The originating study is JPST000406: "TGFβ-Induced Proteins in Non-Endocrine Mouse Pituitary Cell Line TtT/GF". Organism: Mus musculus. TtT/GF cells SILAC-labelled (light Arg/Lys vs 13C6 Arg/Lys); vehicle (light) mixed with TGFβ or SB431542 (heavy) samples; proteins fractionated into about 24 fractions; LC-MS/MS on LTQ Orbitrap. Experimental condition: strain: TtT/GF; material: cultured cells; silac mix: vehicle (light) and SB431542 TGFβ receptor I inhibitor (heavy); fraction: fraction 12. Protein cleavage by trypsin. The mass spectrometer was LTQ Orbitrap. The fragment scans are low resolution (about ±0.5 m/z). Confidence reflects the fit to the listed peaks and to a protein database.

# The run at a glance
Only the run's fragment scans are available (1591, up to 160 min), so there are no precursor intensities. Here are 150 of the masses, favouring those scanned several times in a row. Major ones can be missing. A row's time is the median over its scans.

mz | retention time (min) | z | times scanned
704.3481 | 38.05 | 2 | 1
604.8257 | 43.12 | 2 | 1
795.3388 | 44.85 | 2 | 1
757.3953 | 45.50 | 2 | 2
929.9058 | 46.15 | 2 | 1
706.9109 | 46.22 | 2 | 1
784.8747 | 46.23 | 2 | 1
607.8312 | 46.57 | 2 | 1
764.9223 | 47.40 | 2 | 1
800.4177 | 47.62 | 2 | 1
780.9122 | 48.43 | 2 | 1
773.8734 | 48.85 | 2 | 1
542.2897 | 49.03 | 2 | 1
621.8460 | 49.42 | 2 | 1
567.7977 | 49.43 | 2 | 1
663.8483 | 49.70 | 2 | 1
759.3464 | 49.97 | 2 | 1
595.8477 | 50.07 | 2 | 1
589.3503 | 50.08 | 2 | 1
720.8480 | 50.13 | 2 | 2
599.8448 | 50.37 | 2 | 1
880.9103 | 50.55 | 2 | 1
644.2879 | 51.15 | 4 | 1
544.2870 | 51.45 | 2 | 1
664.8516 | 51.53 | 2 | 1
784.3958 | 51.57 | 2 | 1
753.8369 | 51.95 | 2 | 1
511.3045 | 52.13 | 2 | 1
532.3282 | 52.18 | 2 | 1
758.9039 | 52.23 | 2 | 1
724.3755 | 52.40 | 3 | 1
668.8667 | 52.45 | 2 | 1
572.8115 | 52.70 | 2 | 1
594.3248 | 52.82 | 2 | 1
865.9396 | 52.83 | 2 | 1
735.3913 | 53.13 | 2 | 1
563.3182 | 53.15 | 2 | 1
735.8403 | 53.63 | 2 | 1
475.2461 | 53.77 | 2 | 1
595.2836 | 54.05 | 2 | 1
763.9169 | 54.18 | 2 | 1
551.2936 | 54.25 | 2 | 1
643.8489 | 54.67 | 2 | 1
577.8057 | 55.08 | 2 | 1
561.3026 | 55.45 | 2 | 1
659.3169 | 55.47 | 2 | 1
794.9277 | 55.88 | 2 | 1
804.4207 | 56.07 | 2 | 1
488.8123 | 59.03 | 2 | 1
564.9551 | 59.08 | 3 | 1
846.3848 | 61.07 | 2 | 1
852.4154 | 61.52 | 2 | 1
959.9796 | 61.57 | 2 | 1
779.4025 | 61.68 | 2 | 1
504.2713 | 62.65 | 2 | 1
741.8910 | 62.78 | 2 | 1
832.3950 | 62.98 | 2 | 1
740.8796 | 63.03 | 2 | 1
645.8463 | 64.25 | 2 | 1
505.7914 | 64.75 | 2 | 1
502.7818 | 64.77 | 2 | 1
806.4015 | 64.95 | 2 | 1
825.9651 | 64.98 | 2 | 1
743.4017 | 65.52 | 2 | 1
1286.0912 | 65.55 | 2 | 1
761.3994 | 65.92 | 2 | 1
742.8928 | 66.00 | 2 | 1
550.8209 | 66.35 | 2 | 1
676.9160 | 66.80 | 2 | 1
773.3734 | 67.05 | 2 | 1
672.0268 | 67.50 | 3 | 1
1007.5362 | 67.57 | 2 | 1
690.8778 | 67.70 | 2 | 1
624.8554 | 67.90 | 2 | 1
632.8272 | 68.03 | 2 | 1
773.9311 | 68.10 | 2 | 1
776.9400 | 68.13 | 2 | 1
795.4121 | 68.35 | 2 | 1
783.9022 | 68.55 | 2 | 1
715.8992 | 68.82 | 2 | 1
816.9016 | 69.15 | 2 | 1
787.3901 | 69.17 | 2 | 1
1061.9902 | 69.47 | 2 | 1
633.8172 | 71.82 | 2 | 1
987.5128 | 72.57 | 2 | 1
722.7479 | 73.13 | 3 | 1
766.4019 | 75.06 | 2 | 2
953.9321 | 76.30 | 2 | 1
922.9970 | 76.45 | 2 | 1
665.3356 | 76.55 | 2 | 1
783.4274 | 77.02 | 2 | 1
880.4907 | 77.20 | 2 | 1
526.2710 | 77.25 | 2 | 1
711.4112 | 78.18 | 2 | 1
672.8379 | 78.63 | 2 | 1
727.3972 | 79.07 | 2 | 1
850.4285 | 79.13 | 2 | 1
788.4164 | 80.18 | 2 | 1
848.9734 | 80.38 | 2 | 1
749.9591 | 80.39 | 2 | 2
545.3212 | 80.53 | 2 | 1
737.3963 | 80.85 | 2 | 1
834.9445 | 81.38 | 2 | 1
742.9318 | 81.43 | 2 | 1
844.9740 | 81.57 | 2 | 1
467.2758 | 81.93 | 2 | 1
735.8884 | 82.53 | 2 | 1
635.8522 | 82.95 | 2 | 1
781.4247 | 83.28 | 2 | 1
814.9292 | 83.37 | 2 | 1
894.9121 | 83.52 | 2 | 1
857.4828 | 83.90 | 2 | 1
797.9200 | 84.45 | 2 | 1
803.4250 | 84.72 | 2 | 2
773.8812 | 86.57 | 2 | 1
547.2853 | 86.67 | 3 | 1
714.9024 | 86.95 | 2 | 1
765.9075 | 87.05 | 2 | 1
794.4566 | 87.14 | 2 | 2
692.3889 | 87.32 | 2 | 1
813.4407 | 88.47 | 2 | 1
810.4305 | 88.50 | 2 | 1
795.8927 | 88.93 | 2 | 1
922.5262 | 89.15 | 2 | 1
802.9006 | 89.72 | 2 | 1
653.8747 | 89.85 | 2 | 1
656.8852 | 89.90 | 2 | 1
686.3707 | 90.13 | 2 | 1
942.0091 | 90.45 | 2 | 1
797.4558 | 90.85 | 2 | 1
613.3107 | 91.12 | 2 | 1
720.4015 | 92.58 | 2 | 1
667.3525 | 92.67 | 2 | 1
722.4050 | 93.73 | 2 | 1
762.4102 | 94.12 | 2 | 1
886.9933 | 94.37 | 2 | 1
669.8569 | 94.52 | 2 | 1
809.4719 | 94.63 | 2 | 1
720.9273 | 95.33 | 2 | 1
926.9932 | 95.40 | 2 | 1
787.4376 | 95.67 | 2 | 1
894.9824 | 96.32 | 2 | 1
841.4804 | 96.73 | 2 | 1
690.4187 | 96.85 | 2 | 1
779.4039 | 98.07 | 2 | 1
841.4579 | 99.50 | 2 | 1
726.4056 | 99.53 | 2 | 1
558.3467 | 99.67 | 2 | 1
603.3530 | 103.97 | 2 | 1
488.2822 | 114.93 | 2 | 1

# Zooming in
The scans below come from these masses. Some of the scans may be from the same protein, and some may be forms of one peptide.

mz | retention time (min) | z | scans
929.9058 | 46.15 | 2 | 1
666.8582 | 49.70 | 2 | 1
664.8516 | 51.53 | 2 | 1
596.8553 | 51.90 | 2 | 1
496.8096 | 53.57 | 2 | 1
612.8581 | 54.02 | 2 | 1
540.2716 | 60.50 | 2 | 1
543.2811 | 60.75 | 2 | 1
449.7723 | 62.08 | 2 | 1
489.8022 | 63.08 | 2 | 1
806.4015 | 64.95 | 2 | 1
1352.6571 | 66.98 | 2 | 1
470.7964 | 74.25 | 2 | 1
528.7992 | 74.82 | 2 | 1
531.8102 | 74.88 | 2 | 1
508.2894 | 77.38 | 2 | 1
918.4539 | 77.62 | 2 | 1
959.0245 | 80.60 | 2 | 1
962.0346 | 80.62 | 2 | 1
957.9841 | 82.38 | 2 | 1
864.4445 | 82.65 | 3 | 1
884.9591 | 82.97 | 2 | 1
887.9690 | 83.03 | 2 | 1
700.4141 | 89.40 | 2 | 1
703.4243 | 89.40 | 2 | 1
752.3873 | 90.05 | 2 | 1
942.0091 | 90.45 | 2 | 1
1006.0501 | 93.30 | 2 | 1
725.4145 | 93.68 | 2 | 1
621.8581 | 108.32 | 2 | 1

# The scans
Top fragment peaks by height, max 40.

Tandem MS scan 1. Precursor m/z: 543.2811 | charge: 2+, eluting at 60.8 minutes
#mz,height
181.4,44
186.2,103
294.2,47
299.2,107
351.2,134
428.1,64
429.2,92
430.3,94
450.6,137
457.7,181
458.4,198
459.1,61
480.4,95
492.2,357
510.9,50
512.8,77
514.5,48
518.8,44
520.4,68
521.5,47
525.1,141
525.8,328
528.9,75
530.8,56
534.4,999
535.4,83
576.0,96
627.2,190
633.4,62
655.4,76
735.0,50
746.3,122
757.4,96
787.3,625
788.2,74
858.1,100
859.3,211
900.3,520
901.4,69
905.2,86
Assigned peaks: y2 +LR[Label:13C(6)] 294.2; y3 +G 351.2; y4 +E 480.4; y5 +F 627.2; y6 +C[Carbamidomethyl] 787.3; y7 +L 900.3; y7(2+) 450.6; b2 +GQ 186.2; b3 +L 299.2; b8 905.2; precursor-18(2+) 534.4; y6 isotope 788.2; y7 isotope 901.4
Peptide: GQLC[Carbamidomethyl]FEGLR[Label:13C(6)], 0.99
Source protein: Plectin (Plec, Q9QXS1)

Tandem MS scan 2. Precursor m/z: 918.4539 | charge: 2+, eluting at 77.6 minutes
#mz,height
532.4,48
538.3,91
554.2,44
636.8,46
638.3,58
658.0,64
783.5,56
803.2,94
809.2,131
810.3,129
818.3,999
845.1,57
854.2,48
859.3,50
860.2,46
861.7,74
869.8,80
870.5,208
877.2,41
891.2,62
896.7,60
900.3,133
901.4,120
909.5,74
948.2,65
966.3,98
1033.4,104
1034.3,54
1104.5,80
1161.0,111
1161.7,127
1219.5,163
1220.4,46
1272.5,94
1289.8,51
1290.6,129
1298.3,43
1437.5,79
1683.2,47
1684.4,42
Assigned peaks: y5 538.3; y7 +NM 783.5; y8 +S 870.5; y9 +Y 1033.4; y10 +A 1104.5; y11 +D 1219.5; y12 +A 1290.6; y13 +F 1437.5; y15(2+) +PT 818.3; y16(2+) +S 861.7; b8 803.2; b9 +Y 966.3; y12-18 1272.5; y12-18(2+) 636.8; precursor-18(2+) 909.5; y9 isotope 1034.3; y11 isotope 1220.4
Peptide: ISPTFADAYSNMGNTLK[Label:13C(6)], 0.99
Source protein: UDP-N-acetylglucosamine--peptide N-acetylglucosaminyltransferase 110 kDa subunit (Ogt, Q8CGY8)

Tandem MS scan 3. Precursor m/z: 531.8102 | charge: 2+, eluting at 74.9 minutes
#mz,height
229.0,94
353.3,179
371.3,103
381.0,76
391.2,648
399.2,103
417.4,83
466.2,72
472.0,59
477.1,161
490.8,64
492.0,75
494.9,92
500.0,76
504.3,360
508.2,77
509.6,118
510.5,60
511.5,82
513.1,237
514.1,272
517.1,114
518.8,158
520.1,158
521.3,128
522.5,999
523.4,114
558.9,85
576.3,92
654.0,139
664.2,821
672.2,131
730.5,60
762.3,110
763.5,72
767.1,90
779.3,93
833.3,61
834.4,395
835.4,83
Assigned peaks: y3 +PLR[Label:13C(6)] 391.2; y4 +I 504.3; y5 +C[Carbamidomethyl] 664.2; y7 +GL 834.4; b2 +LD 229.0; b4 +GL 399.2; b6 +C[Carbamidomethyl]I 672.2; y8-18(2+) 466.2; precursor-18(2+) 522.5; y7 isotope 835.4
Peptide: LDGLC[Carbamidomethyl]IPLR[Label:13C(6)], 0.95
Source protein: Prolow-density lipoprotein receptor-related protein 1 (Lrp1, Q91ZX7)

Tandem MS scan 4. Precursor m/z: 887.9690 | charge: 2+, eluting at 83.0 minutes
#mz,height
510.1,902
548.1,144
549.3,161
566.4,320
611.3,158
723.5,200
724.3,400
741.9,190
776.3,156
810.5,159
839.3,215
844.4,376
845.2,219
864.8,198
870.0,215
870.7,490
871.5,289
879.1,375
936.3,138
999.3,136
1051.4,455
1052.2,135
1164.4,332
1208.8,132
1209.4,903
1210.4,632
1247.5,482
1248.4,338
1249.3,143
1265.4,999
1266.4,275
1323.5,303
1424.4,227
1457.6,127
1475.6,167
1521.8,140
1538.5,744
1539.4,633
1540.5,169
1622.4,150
Assigned peaks: y4 510.1; y5 +T 611.3; y6 +L 724.3; y7 +D 839.3; y8 +C[Carbamidomethyl] 999.3; y10 +PL 1209.4; y11 +N 1323.5; y12 +T 1424.4; y13 +N 1538.5; b7 776.3; b8 +C[Carbamidomethyl] 936.3; b9 +D 1051.4; b10 +L 1164.4; b11 +T 1265.4; b13 +PI 1475.6; b14 +F 1622.4; y14-18(2+) 810.5; b5-18 548.1; b13-18 1457.6; precursor-18(2+) 879.1; y10 isotope 1210.4; b11 isotope 1266.4; y13 isotope 1539.4
Peptide: HVNTNPLC[Carbamidomethyl]DLTPIFK[Label:13C(6)], 0.99
Source protein: Nuclear pore complex protein Nup50 (Nup50, Q9JIH2)

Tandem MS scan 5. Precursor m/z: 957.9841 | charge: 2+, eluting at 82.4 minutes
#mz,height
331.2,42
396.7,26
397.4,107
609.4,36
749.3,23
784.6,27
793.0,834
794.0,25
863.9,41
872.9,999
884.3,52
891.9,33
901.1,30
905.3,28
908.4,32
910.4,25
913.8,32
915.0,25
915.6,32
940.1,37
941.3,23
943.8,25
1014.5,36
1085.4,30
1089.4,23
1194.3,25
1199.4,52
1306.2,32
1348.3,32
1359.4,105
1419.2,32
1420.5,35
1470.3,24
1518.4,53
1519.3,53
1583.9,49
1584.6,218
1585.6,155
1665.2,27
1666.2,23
Assigned peaks: y3 +FPK[Label:13C(6)] 397.4; y5 +IV 609.4; y8 +EYL 1014.5; y9 +A 1085.4; y10 +N 1199.4; y11 +C[Carbamidomethyl] 1359.4; y13 +PQ 1584.6; y13(2+) 793.0; y14(2+) +C[Carbamidomethyl] 872.9; y15(2+) +A 908.4; b3 +VAC[Carbamidomethyl] 331.2; b8 901.1; b11 +EYL 1306.2; b13 +IV 1518.4; b8-17 884.3; b13 isotope 1519.3; y13 isotope 1585.6
Peptide: VAC[Carbamidomethyl]PQC[Carbamidomethyl]NAEYLIVFPK[Label:13C(6)], 0.99
Source protein: E3 ubiquitin-protein ligase MARCHF5 (Marchf5, Q3KNM2)

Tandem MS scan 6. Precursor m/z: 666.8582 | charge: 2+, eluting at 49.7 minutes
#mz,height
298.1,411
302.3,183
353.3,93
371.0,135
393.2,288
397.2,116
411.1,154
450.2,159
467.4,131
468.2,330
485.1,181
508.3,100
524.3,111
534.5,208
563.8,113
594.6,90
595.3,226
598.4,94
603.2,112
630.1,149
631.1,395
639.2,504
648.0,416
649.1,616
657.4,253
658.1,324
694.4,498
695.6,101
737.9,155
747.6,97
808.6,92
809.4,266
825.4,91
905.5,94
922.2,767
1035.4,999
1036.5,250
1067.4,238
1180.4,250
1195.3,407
Assigned peaks: y5 508.3; y6 +S 595.3; y7 +V 694.4; y8 +D 809.4; y9 +L 922.2; y10 +I 1035.4; y11 +C[Carbamidomethyl] 1195.3; y11(2+) 598.4; b3 +HC[Carbamidomethyl]I 411.1; b4 +L 524.3; b5 +D 639.2; b7 +VS 825.4; b10 +GNA 1067.4; b11 +I 1180.4; y9-17 905.5; b3-18 393.2; b2 or y6(2+) 298.1; precursor-18(2+) 658.1; y10 isotope 1036.5
Peptide: HC[Carbamidomethyl]ILDVSGNAIK[Label:13C(6)], 0.99
Source protein: Disks large homolog 2 (Dlg2, Q91XM9) (or a close relative)

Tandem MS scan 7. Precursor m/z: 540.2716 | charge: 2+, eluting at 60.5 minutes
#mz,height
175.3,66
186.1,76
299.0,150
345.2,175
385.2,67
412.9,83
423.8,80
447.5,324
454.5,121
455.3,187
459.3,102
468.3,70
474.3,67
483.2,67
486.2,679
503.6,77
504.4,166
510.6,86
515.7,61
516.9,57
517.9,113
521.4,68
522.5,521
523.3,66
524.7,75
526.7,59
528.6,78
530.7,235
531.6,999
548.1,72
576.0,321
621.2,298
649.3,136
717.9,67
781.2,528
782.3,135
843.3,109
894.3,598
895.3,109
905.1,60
Compared with scan 1, this peptide measures about 6.02 Da lighter. Shared peaks include scan 1's b2 and b3. Moved by the same mass: that scan's y3 to 345.2, y4 to 474.3, y5 to 621.2, y6 to 781.2, y7 to 894.3.
Assigned peaks: y3 +GLR 345.2; y4 +E 474.3; y5 +F 621.2; y6 +C[Carbamidomethyl] 781.2; y7 +L 894.3; y7(2+) 447.5; b2 +GQ 186.1; b3 +L 299.0; b4 +C[Carbamidomethyl] 459.3; precursor-18(2+) 531.6; y6 isotope 782.3; y7 isotope 895.3
Peptide: GQLC[Carbamidomethyl]FEGLR, 0.99
Source protein: Plectin (Plec, Q9QXS1)

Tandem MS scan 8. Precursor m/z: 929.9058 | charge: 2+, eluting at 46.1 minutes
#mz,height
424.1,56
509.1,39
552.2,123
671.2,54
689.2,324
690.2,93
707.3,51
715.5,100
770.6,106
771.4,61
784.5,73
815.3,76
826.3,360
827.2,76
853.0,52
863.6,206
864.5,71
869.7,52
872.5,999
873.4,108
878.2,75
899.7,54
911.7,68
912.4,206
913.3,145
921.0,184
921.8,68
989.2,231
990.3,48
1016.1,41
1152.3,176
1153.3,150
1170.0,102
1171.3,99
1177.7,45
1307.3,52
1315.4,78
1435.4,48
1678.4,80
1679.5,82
Assigned peaks: y3 +QDR[Label:13C(6)] 424.1; y4 +Q 552.2; y5 +H 689.2; y6 +H 826.3; y7 +Y 989.2; y8 +Y 1152.3; y9 +Y 1315.4; y10(2+) +N 715.5; y12(2+) +WQ 872.5; b5 707.3; b9 1307.3; b10 +Q 1435.4; b12 +QD 1678.4; y5-18 671.2; b6-17 853.0; b7-17 1016.1; precursor-18(2+) 921.0; y6 isotope 827.2; y7 isotope 990.3; b12 isotope 1679.5
Peptide: DWQNYYYHHQQDR[Label:13C(6)], 0.99
Source protein: Heterogeneous nuclear ribonucleoprotein U-like protein 2 (Hnrnpul2, Q00PI9)

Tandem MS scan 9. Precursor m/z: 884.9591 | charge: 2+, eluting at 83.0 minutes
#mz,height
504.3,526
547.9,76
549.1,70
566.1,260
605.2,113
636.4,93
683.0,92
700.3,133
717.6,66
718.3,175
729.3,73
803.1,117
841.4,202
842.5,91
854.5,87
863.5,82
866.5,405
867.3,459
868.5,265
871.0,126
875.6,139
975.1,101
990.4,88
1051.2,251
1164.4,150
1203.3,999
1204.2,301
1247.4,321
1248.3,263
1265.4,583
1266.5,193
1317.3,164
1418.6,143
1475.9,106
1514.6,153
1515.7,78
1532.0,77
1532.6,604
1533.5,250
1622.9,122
Against scan 4, the neutral mass is about 6.02 Da lighter. The peaks in common include that scan's b9, b10, b11 and b14. Shifted by that mass: that scan's y4 to 504.3, y5 to 605.2, y6 to 718.3, y10 to 1203.3, y11 to 1317.3.
Assigned peaks: y4 504.3; y5 +T 605.2; y6 +L 718.3; y10 1203.3; y11 +N 1317.3; y12 +T 1418.6; y13 +N 1532.6; b5 566.1; b9 1051.2; b10 +L 1164.4; b11 +T 1265.4; b14 +PIF 1622.9; y6-18 700.3; y13-18 1514.6; b5-18 547.9; b11-18 1247.4; b13-18(2+) 729.3; precursor-18(2+) 875.6; y10 isotope 1204.2; b11-18 isotope 1248.3; b11 isotope 1266.5; y13 isotope 1533.5
Peptide: HVNTNPLC[Carbamidomethyl]DLTPIFK, 0.99
Source protein: Nuclear pore complex protein Nup50 (Nup50, Q9JIH2)

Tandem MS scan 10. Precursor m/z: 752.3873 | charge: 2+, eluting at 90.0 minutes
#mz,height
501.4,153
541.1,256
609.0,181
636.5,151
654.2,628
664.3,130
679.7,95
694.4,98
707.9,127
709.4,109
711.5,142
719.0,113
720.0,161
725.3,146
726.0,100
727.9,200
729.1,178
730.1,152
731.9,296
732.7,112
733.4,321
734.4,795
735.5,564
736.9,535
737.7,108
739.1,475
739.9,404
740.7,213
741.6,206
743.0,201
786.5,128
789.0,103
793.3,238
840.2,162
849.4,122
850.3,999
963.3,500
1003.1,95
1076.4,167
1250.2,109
Assigned peaks: y4 501.4; y5 +Y 664.3; y6 +E 793.3; y7 +G 850.3; y8 +L 963.3; y9 +I 1076.4; b5 541.1; b6 +L 654.2; b7 +G 711.5; b8 +E 840.2
Peptide: GALWILGEYC[Carbamidomethyl]STK[Label:13C(6)], 0.99
Source protein: Coatomer subunit beta (Copb1, Q9JIF7)

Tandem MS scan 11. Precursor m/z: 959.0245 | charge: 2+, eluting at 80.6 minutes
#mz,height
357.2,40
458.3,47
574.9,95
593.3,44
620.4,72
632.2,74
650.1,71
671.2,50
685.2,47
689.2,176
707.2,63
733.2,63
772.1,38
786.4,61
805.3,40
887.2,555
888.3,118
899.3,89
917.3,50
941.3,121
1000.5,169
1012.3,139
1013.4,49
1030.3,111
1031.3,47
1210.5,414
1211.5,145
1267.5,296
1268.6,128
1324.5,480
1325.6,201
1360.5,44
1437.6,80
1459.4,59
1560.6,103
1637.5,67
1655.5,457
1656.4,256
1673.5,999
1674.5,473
Assigned peaks: y6 685.2; y7 +T 786.4; y8 +T 887.2; y9 +I 1000.5; y11 +PI 1210.5; y12 +G 1267.5; y13 +G 1324.5; y14 +L 1437.6; y16(2+) +GD 805.3; b7 650.1; b8 +G 707.2; b10 +PI 917.3; b11 +I 1030.3; b14 +TTQ 1360.5; b15 +V 1459.4; b16 +T 1560.6; b17 +I 1673.5; b6-18 574.9; b7-18 632.2; b8-18 689.2; b10-18 899.3; b11-18 1012.3; y8 isotope 888.3; b11-18 isotope 1013.4; b11 isotope 1031.3; y11 isotope 1211.5; y12 isotope 1268.6; y13 isotope 1325.6; b17 isotope 1674.5
Peptide: GSYGDLGGPIITTQVTIPK, 0.99
Source protein: Heterogeneous nuclear ribonucleoprotein K (Hnrnpk, P61979)

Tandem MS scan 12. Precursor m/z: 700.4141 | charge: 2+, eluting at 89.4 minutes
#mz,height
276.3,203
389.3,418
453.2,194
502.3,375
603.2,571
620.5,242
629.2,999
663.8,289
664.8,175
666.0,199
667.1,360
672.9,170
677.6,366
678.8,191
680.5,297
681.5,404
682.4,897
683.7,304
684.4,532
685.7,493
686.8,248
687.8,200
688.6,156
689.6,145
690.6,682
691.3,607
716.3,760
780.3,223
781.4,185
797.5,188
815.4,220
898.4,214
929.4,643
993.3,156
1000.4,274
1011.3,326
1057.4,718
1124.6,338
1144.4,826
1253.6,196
Assigned peaks: y2 +EK 276.3; y3 +I 389.3; y4 +L 502.3; y5 +T 603.2; y6 +L 716.3; y7 +V 815.4; y8 +N 929.4; y9 +A 1000.4; y10 +G 1057.4; y11 +S 1144.4; y12(2+) +L 629.2; b8 684.4; b10 +LT 898.4; b11 +L 1011.3; b12 +I 1124.6; b13 +E 1253.6; y12-18(2+) 620.5; b6-18 453.2; b8-18 666.0; b9-17 780.3; b11-18 993.3; b9 or y7-18 797.5; precursor-18(2+) 691.3
Peptide: AALSGANVLTLIEK, 0.99
Source protein: Prolow-density lipoprotein receptor-related protein 1 (Lrp1, Q91ZX7)

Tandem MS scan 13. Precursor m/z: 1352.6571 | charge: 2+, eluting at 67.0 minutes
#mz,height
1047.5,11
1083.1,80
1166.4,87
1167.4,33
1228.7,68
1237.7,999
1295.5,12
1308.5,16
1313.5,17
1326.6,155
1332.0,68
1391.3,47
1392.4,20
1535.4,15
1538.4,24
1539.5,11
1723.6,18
Assigned peaks: y10 1166.4; y12 +PQ 1391.3; y21(2+) 1083.1; y24(2+) +PPD 1237.7; b14 1313.5; b16 +PQ 1538.4; y10 isotope 1167.4; b16 isotope 1539.5
Peptide: MVPPDAPSSVSTGSPQPPSFTYAQQK, 0.90
Source protein: Zyxin (Zyx, Q62523)

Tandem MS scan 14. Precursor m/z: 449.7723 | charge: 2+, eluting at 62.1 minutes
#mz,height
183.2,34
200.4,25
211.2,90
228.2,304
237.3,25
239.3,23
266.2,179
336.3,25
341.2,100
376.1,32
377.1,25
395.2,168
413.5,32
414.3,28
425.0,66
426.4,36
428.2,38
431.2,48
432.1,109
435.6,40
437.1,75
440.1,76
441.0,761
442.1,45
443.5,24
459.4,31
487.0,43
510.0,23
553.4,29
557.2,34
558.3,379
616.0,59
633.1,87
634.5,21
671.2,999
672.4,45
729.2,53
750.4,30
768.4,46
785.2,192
Assigned peaks: y2 +LK[Label:13C(6)] 266.2; y3 +E 395.2; y4 +Y 558.3; y5 +L 671.2; y5(2+) 336.3; y6 +N 785.2; b2 +LN 228.2; b3 +L 341.2; b5 +YE 633.1; y6-17 768.4; b2-17 211.2; precursor-18(2+) 441.0; y5 isotope 672.4
Peptide: LNLYELK[Label:13C(6)], 0.99
Source protein: Proteasome subunit beta type-3 (Psmb3, Q9R1P1)

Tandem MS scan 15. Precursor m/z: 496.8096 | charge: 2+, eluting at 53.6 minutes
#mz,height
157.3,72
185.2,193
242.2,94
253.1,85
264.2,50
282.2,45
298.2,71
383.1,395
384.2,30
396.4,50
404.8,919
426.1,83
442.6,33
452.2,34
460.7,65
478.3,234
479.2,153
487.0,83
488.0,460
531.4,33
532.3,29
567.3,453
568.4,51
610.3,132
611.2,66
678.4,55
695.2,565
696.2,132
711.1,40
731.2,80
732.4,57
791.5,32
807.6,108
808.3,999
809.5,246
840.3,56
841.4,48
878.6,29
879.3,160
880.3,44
Assigned peaks: y2 +EK[Label:13C(6)] 282.2; y3 +T 383.1; y5 +AL 567.3; y6 +Q 695.2; y7 +L 808.3; y7(2+) 404.8; y8 +A 879.3; b2 +LA 185.2; b3 +L 298.2; b4 +Q 426.1; b6 +AL 610.3; b8 +TE 840.3; y4-18 478.3; y7-17 791.5; precursor-18(2+) 488.0; y3 isotope 384.2; y5 isotope 568.4; b6 isotope 611.2; y6 isotope 696.2; y7 isotope 809.5; y8 isotope 880.3
Peptide: LALQALTEK[Label:13C(6)], 0.99
Source protein: Cytoskeleton-associated protein 4 (Ckap4, Q8BMK4)

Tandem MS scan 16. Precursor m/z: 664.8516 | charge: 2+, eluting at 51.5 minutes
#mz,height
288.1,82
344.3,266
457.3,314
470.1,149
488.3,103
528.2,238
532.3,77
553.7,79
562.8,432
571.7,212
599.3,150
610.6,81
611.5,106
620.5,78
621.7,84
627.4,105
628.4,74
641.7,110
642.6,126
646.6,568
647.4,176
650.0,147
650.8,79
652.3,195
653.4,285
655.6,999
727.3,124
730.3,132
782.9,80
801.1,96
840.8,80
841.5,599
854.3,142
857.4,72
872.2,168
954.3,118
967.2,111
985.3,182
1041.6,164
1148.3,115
Assigned peaks: y2 +YR[Label:13C(6)] 344.3; y3 +L 457.3; y4 +A 528.2; y5 +A 599.3; y6 +Q 727.3; y7 +N 841.5; y8 +L 954.3; y9 +S 1041.6; y10(2+) +T 571.7; b3 +DAT 288.1; b5 +SL 488.3; b7 +NQ 730.3; b8 +A 801.1; b9 +A 872.2; b10 +L 985.3; b11 +Y 1148.3; y10-18(2+) 562.8; b5-18 470.1; b9-18 854.3; precursor-18(2+) 655.6
Peptide: DATSLNQAALYR[Label:13C(6)], 0.99
Source protein: Peroxisomal multifunctional enzyme type 2 (Hsd17b4, P51660)

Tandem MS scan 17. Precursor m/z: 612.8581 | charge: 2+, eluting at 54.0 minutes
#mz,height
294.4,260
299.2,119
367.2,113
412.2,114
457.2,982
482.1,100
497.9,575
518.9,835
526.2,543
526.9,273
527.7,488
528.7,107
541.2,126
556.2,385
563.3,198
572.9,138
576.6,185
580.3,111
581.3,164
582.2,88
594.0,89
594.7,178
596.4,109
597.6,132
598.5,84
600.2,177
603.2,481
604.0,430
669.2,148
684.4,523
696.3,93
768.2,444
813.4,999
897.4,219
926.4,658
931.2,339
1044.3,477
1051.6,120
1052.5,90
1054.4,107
Assigned peaks: y3 +YIR[Label:13C(6)] 457.2; y4 +V 556.2; y5 +Q 684.4; y6 +E 813.4; y7 +L 926.4; y8 +Q 1054.4; y8(2+) 527.7; y9(2+) +A 563.3; b3 +VAQ 299.2; b4 +L 412.2; b5 +E 541.2; b6 +Q 669.2; b7 +V 768.2; b8 +Y 931.2; b9 +I 1044.3
Peptide: VAQLEQVYIR[Label:13C(6)], 0.99
Source protein: Small nuclear ribonucleoprotein Sm D3 (Snrpd3, P62320)

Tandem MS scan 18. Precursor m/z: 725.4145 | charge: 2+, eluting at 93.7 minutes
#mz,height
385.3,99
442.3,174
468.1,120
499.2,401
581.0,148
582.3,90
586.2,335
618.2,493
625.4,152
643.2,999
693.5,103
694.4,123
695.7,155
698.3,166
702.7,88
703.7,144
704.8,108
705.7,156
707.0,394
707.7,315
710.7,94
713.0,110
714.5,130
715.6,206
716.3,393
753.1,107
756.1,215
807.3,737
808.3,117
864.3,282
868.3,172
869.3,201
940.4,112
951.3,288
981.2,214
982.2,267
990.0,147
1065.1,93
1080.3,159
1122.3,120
Assigned peaks: y3 +GFR[Label:13C(6)] 385.3; y4 +G 442.3; y5 +G 499.2; y6 +S 586.2; y7 +G 643.2; y8 +L 756.1; y9 +I 869.3; y10 +A 940.4; y13(2+) +PVV 618.2; b6 581.0; b7 +I 694.4; b8 +L 807.3; b9 +G 864.3; b10 +S 951.3; b13 +GGG 1122.3; precursor-18(2+) 716.3; b8 isotope 808.3
Peptide: DVPVVAILGSGGGFR[Label:13C(6)], 0.99
Source protein: Cytosolic phospholipase A2 (Pla2g4a, P47713)

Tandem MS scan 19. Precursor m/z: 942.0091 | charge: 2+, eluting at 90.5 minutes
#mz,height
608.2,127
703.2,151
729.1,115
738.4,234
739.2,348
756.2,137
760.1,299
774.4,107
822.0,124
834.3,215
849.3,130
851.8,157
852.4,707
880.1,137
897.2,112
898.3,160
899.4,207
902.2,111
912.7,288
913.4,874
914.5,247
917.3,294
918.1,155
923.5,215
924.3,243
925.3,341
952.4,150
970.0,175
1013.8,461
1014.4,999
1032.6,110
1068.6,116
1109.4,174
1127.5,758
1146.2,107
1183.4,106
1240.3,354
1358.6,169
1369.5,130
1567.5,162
Assigned peaks: y5 703.2; y7 +PL 913.4; y8 +T 1014.4; y9 +L 1127.5; y10 +I 1240.3; y11 +E 1369.5; y15(2+) 849.3; b8 756.2; y9-18 1109.4; b8-17 739.2; b9-17 852.4; b10-18 952.4; y7 isotope 914.5
Peptide: ANLGGTEILTPLC[Carbamidomethyl]NIYK[Label:13C(6)], 0.99
Source protein: von Willebrand factor A domain-containing protein 5A (Vwa5a, Q99KC8)

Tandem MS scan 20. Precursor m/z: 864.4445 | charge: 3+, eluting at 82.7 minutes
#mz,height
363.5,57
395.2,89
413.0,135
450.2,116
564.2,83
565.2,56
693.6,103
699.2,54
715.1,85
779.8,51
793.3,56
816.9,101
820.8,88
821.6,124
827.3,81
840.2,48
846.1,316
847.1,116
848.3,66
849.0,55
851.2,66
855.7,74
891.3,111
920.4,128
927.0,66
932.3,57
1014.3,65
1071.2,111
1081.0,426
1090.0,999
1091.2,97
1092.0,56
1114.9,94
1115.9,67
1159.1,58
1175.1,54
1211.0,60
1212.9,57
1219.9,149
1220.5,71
Assigned peaks: y4 450.2; y6 +GG 564.2; y7 +E 693.6; y9 +VQ 920.4; y17(2+) 851.2; y18(2+) +Y 932.3; y21(2+) +PAF 1090.0; b6 413.0; b10 891.3; b17(2+) 779.8; b21(2+) 1014.3; b23(2+) +GG 1071.2; b24(2+) +S 1114.9; b26(2+) +PI 1219.9; y21-18(2+) 1081.0; y23-18(2+) 1159.1; b6-18 395.2; b18-18(2+) 827.3; b26-18(2+) 1211.0
Peptide: AGGAGVPAFYTSTGYGTLVQEGGSPIK[Label:13C(6)], 0.90
Source protein: Succinyl-CoA:3-ketoacid coenzyme A transferase 1, mitochondrial (Oxct1, Q9D0K2)

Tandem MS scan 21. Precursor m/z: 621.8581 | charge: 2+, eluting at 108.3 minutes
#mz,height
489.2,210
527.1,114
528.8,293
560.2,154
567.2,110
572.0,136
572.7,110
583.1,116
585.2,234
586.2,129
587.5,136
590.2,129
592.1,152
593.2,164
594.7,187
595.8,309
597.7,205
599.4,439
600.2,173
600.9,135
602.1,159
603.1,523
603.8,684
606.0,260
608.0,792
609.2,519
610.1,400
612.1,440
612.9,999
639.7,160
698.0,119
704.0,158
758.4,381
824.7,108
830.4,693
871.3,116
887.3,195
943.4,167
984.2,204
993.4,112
Assigned peaks: y5 489.2; y8 +NNL 830.4; y9 +I 943.4; y10(2+) +L 528.8; b5 527.1; y6-17 585.2; precursor-18(2+) 612.9
Peptide: ADLINNLGTIAK, 0.85
Source protein: Heat shock protein HSP 90-beta (Hsp90ab1, P11499) (or a close relative)

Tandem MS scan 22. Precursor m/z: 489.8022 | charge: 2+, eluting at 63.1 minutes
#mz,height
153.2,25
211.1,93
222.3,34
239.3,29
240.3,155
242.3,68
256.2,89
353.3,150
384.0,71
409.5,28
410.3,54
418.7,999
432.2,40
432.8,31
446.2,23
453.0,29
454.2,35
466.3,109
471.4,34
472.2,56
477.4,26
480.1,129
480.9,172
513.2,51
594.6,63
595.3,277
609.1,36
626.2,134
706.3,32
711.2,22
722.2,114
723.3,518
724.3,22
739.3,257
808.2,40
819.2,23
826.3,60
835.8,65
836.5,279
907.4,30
Assigned peaks: y1 +K[Label:13C(6)] 153.2; y2 +S 240.3; y3 +L 353.3; y4 +L 466.3; y5 +E 595.3; y6 +Q 723.3; y7 +L 836.5; y7(2+) 418.7; y8 +A 907.4; y8(2+) 454.2; b3 +AAL 256.2; b4 +Q 384.0; b5 +E 513.2; b6 +L 626.2; b7 +L 739.3; b8 +S 826.3; y6-17 706.3; b7-17 722.2; precursor-18(2+) 480.9; y6 isotope 724.3
Peptide: AALQELLSK[Label:13C(6)], 0.99
Source protein: Small ribosomal subunit protein eS25 (Rps25, P62852)

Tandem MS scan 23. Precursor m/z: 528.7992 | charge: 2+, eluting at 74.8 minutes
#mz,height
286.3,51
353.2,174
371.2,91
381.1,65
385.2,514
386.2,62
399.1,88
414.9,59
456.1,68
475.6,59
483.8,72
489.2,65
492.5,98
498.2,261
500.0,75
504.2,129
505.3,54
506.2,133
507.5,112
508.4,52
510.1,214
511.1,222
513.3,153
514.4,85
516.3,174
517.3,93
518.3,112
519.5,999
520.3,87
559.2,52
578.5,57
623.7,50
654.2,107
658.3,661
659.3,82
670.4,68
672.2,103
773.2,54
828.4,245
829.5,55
Against scan 3, the neutral mass is about 6.02 Da lighter. Recurring here: that scan's b4 and b6. Shifted by that mass: that scan's y3 to 385.2, y4 to 498.2, y5 to 658.3, y7 to 828.4.
Assigned peaks: y3 +PLR 385.2; y4 +I 498.2; y5 +C[Carbamidomethyl] 658.3; y7 +GL 828.4; b4 399.1; b5 +C[Carbamidomethyl] 559.2; b6 +I 672.2; b4-18 381.1; b6-18 654.2; precursor-18(2+) 519.5; y5 isotope 659.3; y7 isotope 829.5
Peptide: LDGLC[Carbamidomethyl]IPLR, 0.99
Source protein: Prolow-density lipoprotein receptor-related protein 1 (Lrp1, Q91ZX7)

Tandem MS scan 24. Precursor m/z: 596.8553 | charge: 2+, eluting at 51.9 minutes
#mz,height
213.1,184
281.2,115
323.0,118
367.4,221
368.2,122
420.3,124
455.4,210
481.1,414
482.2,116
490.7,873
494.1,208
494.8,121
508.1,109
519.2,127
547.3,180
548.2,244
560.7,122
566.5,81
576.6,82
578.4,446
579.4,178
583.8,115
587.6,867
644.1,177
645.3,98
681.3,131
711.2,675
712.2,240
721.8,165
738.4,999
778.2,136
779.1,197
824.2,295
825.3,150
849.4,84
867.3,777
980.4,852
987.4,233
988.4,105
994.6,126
Assigned peaks: y3 +SVR[Label:13C(6)] 367.4; y4 +N 481.1; y6 +SI 681.3; y7 +G 738.4; y8 +E 867.3; y9 +I 980.4; y9(2+) 490.7; y10(2+) +L 547.3; b2 +VL 213.1; b4 +IE 455.4; y8-18 849.4; b5-18 494.1; b10-18 994.6; precursor-18(2+) 587.6; y4 isotope 482.2
Peptide: VLIEGSINSVR[Label:13C(6)], 0.99
Source protein: Actin-related protein 2/3 complex subunit 4 (Arpc4, P59999)

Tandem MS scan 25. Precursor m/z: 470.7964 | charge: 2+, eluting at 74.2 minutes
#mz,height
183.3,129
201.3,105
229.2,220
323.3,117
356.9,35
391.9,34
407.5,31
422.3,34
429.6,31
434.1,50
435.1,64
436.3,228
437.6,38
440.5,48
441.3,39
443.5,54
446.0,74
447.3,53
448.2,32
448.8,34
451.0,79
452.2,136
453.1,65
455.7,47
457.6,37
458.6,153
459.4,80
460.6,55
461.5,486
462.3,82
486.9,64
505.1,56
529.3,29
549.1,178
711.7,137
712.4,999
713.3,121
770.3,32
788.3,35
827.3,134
Assigned peaks: y3 +GLK[Label:13C(6)] 323.3; y4 +L 436.3; y5 +I 549.1; y6 +Y 712.4; y6(2+) 356.9; y7 +D 827.3; b2 +LD 229.2; b4 +YI 505.1; b7 +LGL 788.3; b7-18 770.3; precursor-18(2+) 461.5; y6 isotope 713.3
Peptide: LDYILGLK[Label:13C(6)], 0.99
Source protein: Small ribosomal subunit protein uS4 (Rps9, Q6ZWN5)

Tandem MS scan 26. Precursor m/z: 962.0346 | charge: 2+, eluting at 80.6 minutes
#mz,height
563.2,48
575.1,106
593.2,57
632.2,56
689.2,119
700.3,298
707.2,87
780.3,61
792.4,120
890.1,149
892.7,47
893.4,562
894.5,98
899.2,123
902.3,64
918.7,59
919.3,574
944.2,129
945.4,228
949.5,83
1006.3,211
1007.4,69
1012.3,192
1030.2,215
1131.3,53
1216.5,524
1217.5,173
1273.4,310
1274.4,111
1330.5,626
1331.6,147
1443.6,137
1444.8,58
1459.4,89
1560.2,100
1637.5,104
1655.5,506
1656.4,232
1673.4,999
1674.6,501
Against scan 11, the neutral mass is about 6.02 Da heavier. Recurring here: that scan's b8, b11, b15 and b17. Shifted by that mass: that scan's y7 to 792.4, y8 to 893.4, y9 to 1006.3, y11 to 1216.5, y12 to 1273.4.
Assigned peaks: y5 563.2; y7 +TQ 792.4; y8 +T 893.4; y9 +I 1006.3; y11 +PI 1216.5; y12 +G 1273.4; y13 +G 1330.5; y14 +L 1443.6; y15(2+) +D 780.3; y17(2+) +YG 890.1; b6 593.2; b8 +GG 707.2; b11 +PII 1030.2; b12 +T 1131.3; b15 +TQV 1459.4; b17 +TI 1673.4; b6-18 575.1; b7-18 632.2; b8-18 689.2; b10-18 899.2; b11-18 1012.3; b17-18 1655.5; y8 isotope 894.5; y9 isotope 1007.4; y11 isotope 1217.5; y12 isotope 1274.4; y13 isotope 1331.6; b17-18 isotope 1656.4; b17 isotope 1674.6
Peptide: GSYGDLGGPIITTQVTIPK[Label:13C(6)], 0.99
Source protein: Heterogeneous nuclear ribonucleoprotein K (Hnrnpk, P61979)

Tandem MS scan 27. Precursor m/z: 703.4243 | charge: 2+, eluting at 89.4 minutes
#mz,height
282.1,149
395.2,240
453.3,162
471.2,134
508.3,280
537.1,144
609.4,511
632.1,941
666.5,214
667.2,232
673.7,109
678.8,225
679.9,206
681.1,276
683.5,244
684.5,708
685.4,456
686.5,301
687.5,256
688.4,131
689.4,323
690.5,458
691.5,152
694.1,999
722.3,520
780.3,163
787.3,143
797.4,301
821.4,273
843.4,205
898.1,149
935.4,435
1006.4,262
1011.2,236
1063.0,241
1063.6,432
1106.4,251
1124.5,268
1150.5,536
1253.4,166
Compared with scan 12, the neutral mass is about 6.02 Da heavier. Shared peaks include that scan's b11, b12 and b13. Shifted by that mass: scan 12's y2 to 282.1, y3 to 395.2, y4 to 508.3, y5 to 609.4, y6 to 722.3.
Assigned peaks: y2 +EK[Label:13C(6)] 282.1; y3 +I 395.2; y4 +L 508.3; y5 +T 609.4; y6 +L 722.3; y7 +V 821.4; y8 +N 935.4; y9 +A 1006.4; y10 +G 1063.6; y11 +S 1150.5; y12(2+) +L 632.1; b6 471.2; b9 +NVL 797.4; b11 +TL 1011.2; b12 +I 1124.5; b13 +E 1253.4; b6-18 453.3; b8-17 667.2; b9-17 780.3; b12-18 1106.4; precursor-18(2+) 694.1
Peptide: AALSGANVLTLIEK[Label:13C(6)], 0.99
Source protein: Prolow-density lipoprotein receptor-related protein 1 (Lrp1, Q91ZX7)

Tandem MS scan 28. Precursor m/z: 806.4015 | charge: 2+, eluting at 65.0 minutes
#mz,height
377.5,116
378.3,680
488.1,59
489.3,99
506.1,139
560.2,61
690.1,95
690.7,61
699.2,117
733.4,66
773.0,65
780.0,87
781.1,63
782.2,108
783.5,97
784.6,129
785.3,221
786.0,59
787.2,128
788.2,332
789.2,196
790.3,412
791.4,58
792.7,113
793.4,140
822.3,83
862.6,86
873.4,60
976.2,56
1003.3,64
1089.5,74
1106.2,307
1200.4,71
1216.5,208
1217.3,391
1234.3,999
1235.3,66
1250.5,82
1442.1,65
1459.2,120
Assigned peaks: y4 378.3; y5 +Q 506.1; y7 +NL 733.4; y8 +G 790.3; y10 +NV 1003.3; y12 +SC[Carbamidomethyl] 1250.5; y13(2+) +F 699.2; b7 822.3; b10 +GNL 1106.2; b11 +Q 1234.3; y5-18 488.1; b9-17 976.2; b10-17 1089.5; b11-18 1216.5; b11-17 1217.3; y8 isotope 791.4; b11 isotope 1235.3
Peptide: DVFSC[Carbamidomethyl]NVGNLQPGAK[Label:13C(6)], 0.99
Source protein: von Willebrand factor A domain-containing protein 5A (Vwa5a, Q99KC8)

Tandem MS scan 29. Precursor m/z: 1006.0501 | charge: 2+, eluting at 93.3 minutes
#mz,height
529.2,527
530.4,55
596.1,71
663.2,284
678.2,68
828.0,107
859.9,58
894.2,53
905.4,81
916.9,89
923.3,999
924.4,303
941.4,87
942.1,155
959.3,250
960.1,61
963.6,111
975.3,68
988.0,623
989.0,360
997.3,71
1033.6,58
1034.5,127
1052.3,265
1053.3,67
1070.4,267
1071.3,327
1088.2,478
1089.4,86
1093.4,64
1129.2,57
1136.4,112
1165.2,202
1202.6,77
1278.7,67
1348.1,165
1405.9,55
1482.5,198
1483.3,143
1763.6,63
Assigned peaks: y5 529.2; y6 +K[Label:13C(6)] 663.2; y8 +PY 923.3; y9 +E 1052.3; y10 +L 1165.2; y11 +L 1278.7; b9 959.3; b10 +E 1088.2; b13 +PYK[Label:13C(6)] 1482.5; b16 +PPS 1763.6; y8-18 905.4; b8-18 828.0; b9-18 941.4; b10-18 1070.4; b10-17 1071.3; y8 isotope 924.4; b9 isotope 960.1; y9 isotope 1053.3; b10 isotope 1089.4
Peptide: VNTFSALLLEPYK[Label:13C(6)]PPSTQ, 0.90
Source protein: ATPase GET3 (Get3, O54984)

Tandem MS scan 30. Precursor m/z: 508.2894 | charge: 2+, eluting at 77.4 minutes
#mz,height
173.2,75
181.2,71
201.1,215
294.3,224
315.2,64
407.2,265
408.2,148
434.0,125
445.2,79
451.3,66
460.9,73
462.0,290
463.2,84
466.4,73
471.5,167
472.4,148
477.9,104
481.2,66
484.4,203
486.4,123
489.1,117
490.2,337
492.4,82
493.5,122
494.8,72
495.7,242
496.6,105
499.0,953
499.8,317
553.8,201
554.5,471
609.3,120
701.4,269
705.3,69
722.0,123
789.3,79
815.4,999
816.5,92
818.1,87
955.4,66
Assigned peaks: y1 +R[Label:13C(6)] 181.2; y2 +L 294.3; y3 +I 407.2; y4 +F 554.5; y5 +F 701.4; y6 +N 815.4; b2 +AE 201.1; b3 +N 315.2; b4 +F 462.0; b5 +F 609.3; b4-17 445.2; b6-17 705.3; a2 173.2; precursor-18(2+) 499.0; y6 isotope 816.5
Peptide: AENFFILR[Label:13C(6)], 0.99
Source protein: Actin-related protein 2/3 complex subunit 4 (Arpc4, P59999)

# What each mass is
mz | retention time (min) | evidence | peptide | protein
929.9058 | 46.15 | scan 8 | DWQNYYYHHQQDR[Label:13C(6)] | Hnrnpul2
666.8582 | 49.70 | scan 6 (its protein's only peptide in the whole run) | HC[Carbamidomethyl]ILDVSGNAIK[Label:13C(6)] | Dlg2 (or a close relative) (rests on one peptide)
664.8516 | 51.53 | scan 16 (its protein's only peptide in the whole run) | DATSLNQAALYR[Label:13C(6)] | Hsd17b4 (rests on one peptide)
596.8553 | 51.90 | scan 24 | VLIEGSINSVR[Label:13C(6)] | Arpc4
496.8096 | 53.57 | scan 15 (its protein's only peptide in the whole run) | LALQALTEK[Label:13C(6)] | Ckap4 (rests on one peptide)
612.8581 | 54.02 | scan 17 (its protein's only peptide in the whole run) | VAQLEQVYIR[Label:13C(6)] | Snrpd3 (rests on one peptide)
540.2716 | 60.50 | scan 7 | GQLC[Carbamidomethyl]FEGLR | Plec
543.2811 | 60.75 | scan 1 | GQLC[Carbamidomethyl]FEGLR[Label:13C(6)] | Plec
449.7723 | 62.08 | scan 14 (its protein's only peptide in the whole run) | LNLYELK[Label:13C(6)] | Psmb3 (rests on one peptide)
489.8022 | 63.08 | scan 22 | AALQELLSK[Label:13C(6)] | Rps25
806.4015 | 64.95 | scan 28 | DVFSC[Carbamidomethyl]NVGNLQPGAK[Label:13C(6)] | Vwa5a
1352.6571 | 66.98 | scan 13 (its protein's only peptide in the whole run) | MVPPDAPSSVSTGSPQPPSFTYAQQK | Zyx (rests on one peptide)
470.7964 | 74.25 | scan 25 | LDYILGLK[Label:13C(6)] | Rps9
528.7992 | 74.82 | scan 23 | LDGLC[Carbamidomethyl]IPLR | Lrp1
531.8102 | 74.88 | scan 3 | LDGLC[Carbamidomethyl]IPLR[Label:13C(6)] | Lrp1
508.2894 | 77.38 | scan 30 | AENFFILR[Label:13C(6)] | Arpc4
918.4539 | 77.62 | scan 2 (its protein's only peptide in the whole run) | ISPTFADAYSNMGNTLK[Label:13C(6)] | Ogt (rests on one peptide)
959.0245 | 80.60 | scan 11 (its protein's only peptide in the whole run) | GSYGDLGGPIITTQVTIPK | Hnrnpk (rests on one peptide)
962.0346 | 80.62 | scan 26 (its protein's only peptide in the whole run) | GSYGDLGGPIITTQVTIPK[Label:13C(6)] | Hnrnpk (rests on one peptide)
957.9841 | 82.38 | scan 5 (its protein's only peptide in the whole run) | VAC[Carbamidomethyl]PQC[Carbamidomethyl]NAEYLIVFPK[Label:13C(6)] | Marchf5 (rests on one peptide)
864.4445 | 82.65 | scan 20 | AGGAGVPAFYTSTGYGTLVQEGGSPIK[Label:13C(6)] | Oxct1
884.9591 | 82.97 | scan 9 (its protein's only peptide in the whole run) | HVNTNPLC[Carbamidomethyl]DLTPIFK | Nup50 (rests on one peptide)
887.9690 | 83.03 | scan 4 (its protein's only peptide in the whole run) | HVNTNPLC[Carbamidomethyl]DLTPIFK[Label:13C(6)] | Nup50 (rests on one peptide)
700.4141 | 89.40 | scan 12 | AALSGANVLTLIEK | Lrp1
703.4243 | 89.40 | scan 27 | AALSGANVLTLIEK[Label:13C(6)] | Lrp1
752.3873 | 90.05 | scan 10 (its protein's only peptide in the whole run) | GALWILGEYC[Carbamidomethyl]STK[Label:13C(6)] | Copb1 (rests on one peptide)
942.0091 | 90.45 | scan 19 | ANLGGTEILTPLC[Carbamidomethyl]NIYK[Label:13C(6)] | Vwa5a
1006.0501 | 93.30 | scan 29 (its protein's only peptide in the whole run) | VNTFSALLLEPYK[Label:13C(6)]PPSTQ | Get3 (rests on one peptide)
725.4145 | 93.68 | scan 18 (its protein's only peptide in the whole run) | DVPVVAILGSGGGFR[Label:13C(6)] | Pla2g4a (rests on one peptide)
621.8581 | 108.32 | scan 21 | ADLINNLGTIAK | Hsp90ab1 (or a close relative)

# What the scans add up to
- Scans 3, 12, 23 and 27: 2 peptides of Prolow-density lipoprotein receptor-related protein 1 (Lrp1, Q91ZX7). These scans cover residues 1072-1080 and 2362-2375 of its 4545 residues.
- Scans 19 and 28: 2 peptides of von Willebrand factor A domain-containing protein 5A (Vwa5a, Q99KC8). These scans cover residues 108-122 and 362-378 of its 793 residues.
- Scans 24 and 30: 2 peptides of Actin-related protein 2/3 complex subunit 4 (Arpc4, P59999). These scans cover residues 61-71 and 98-105 of its 168 residues.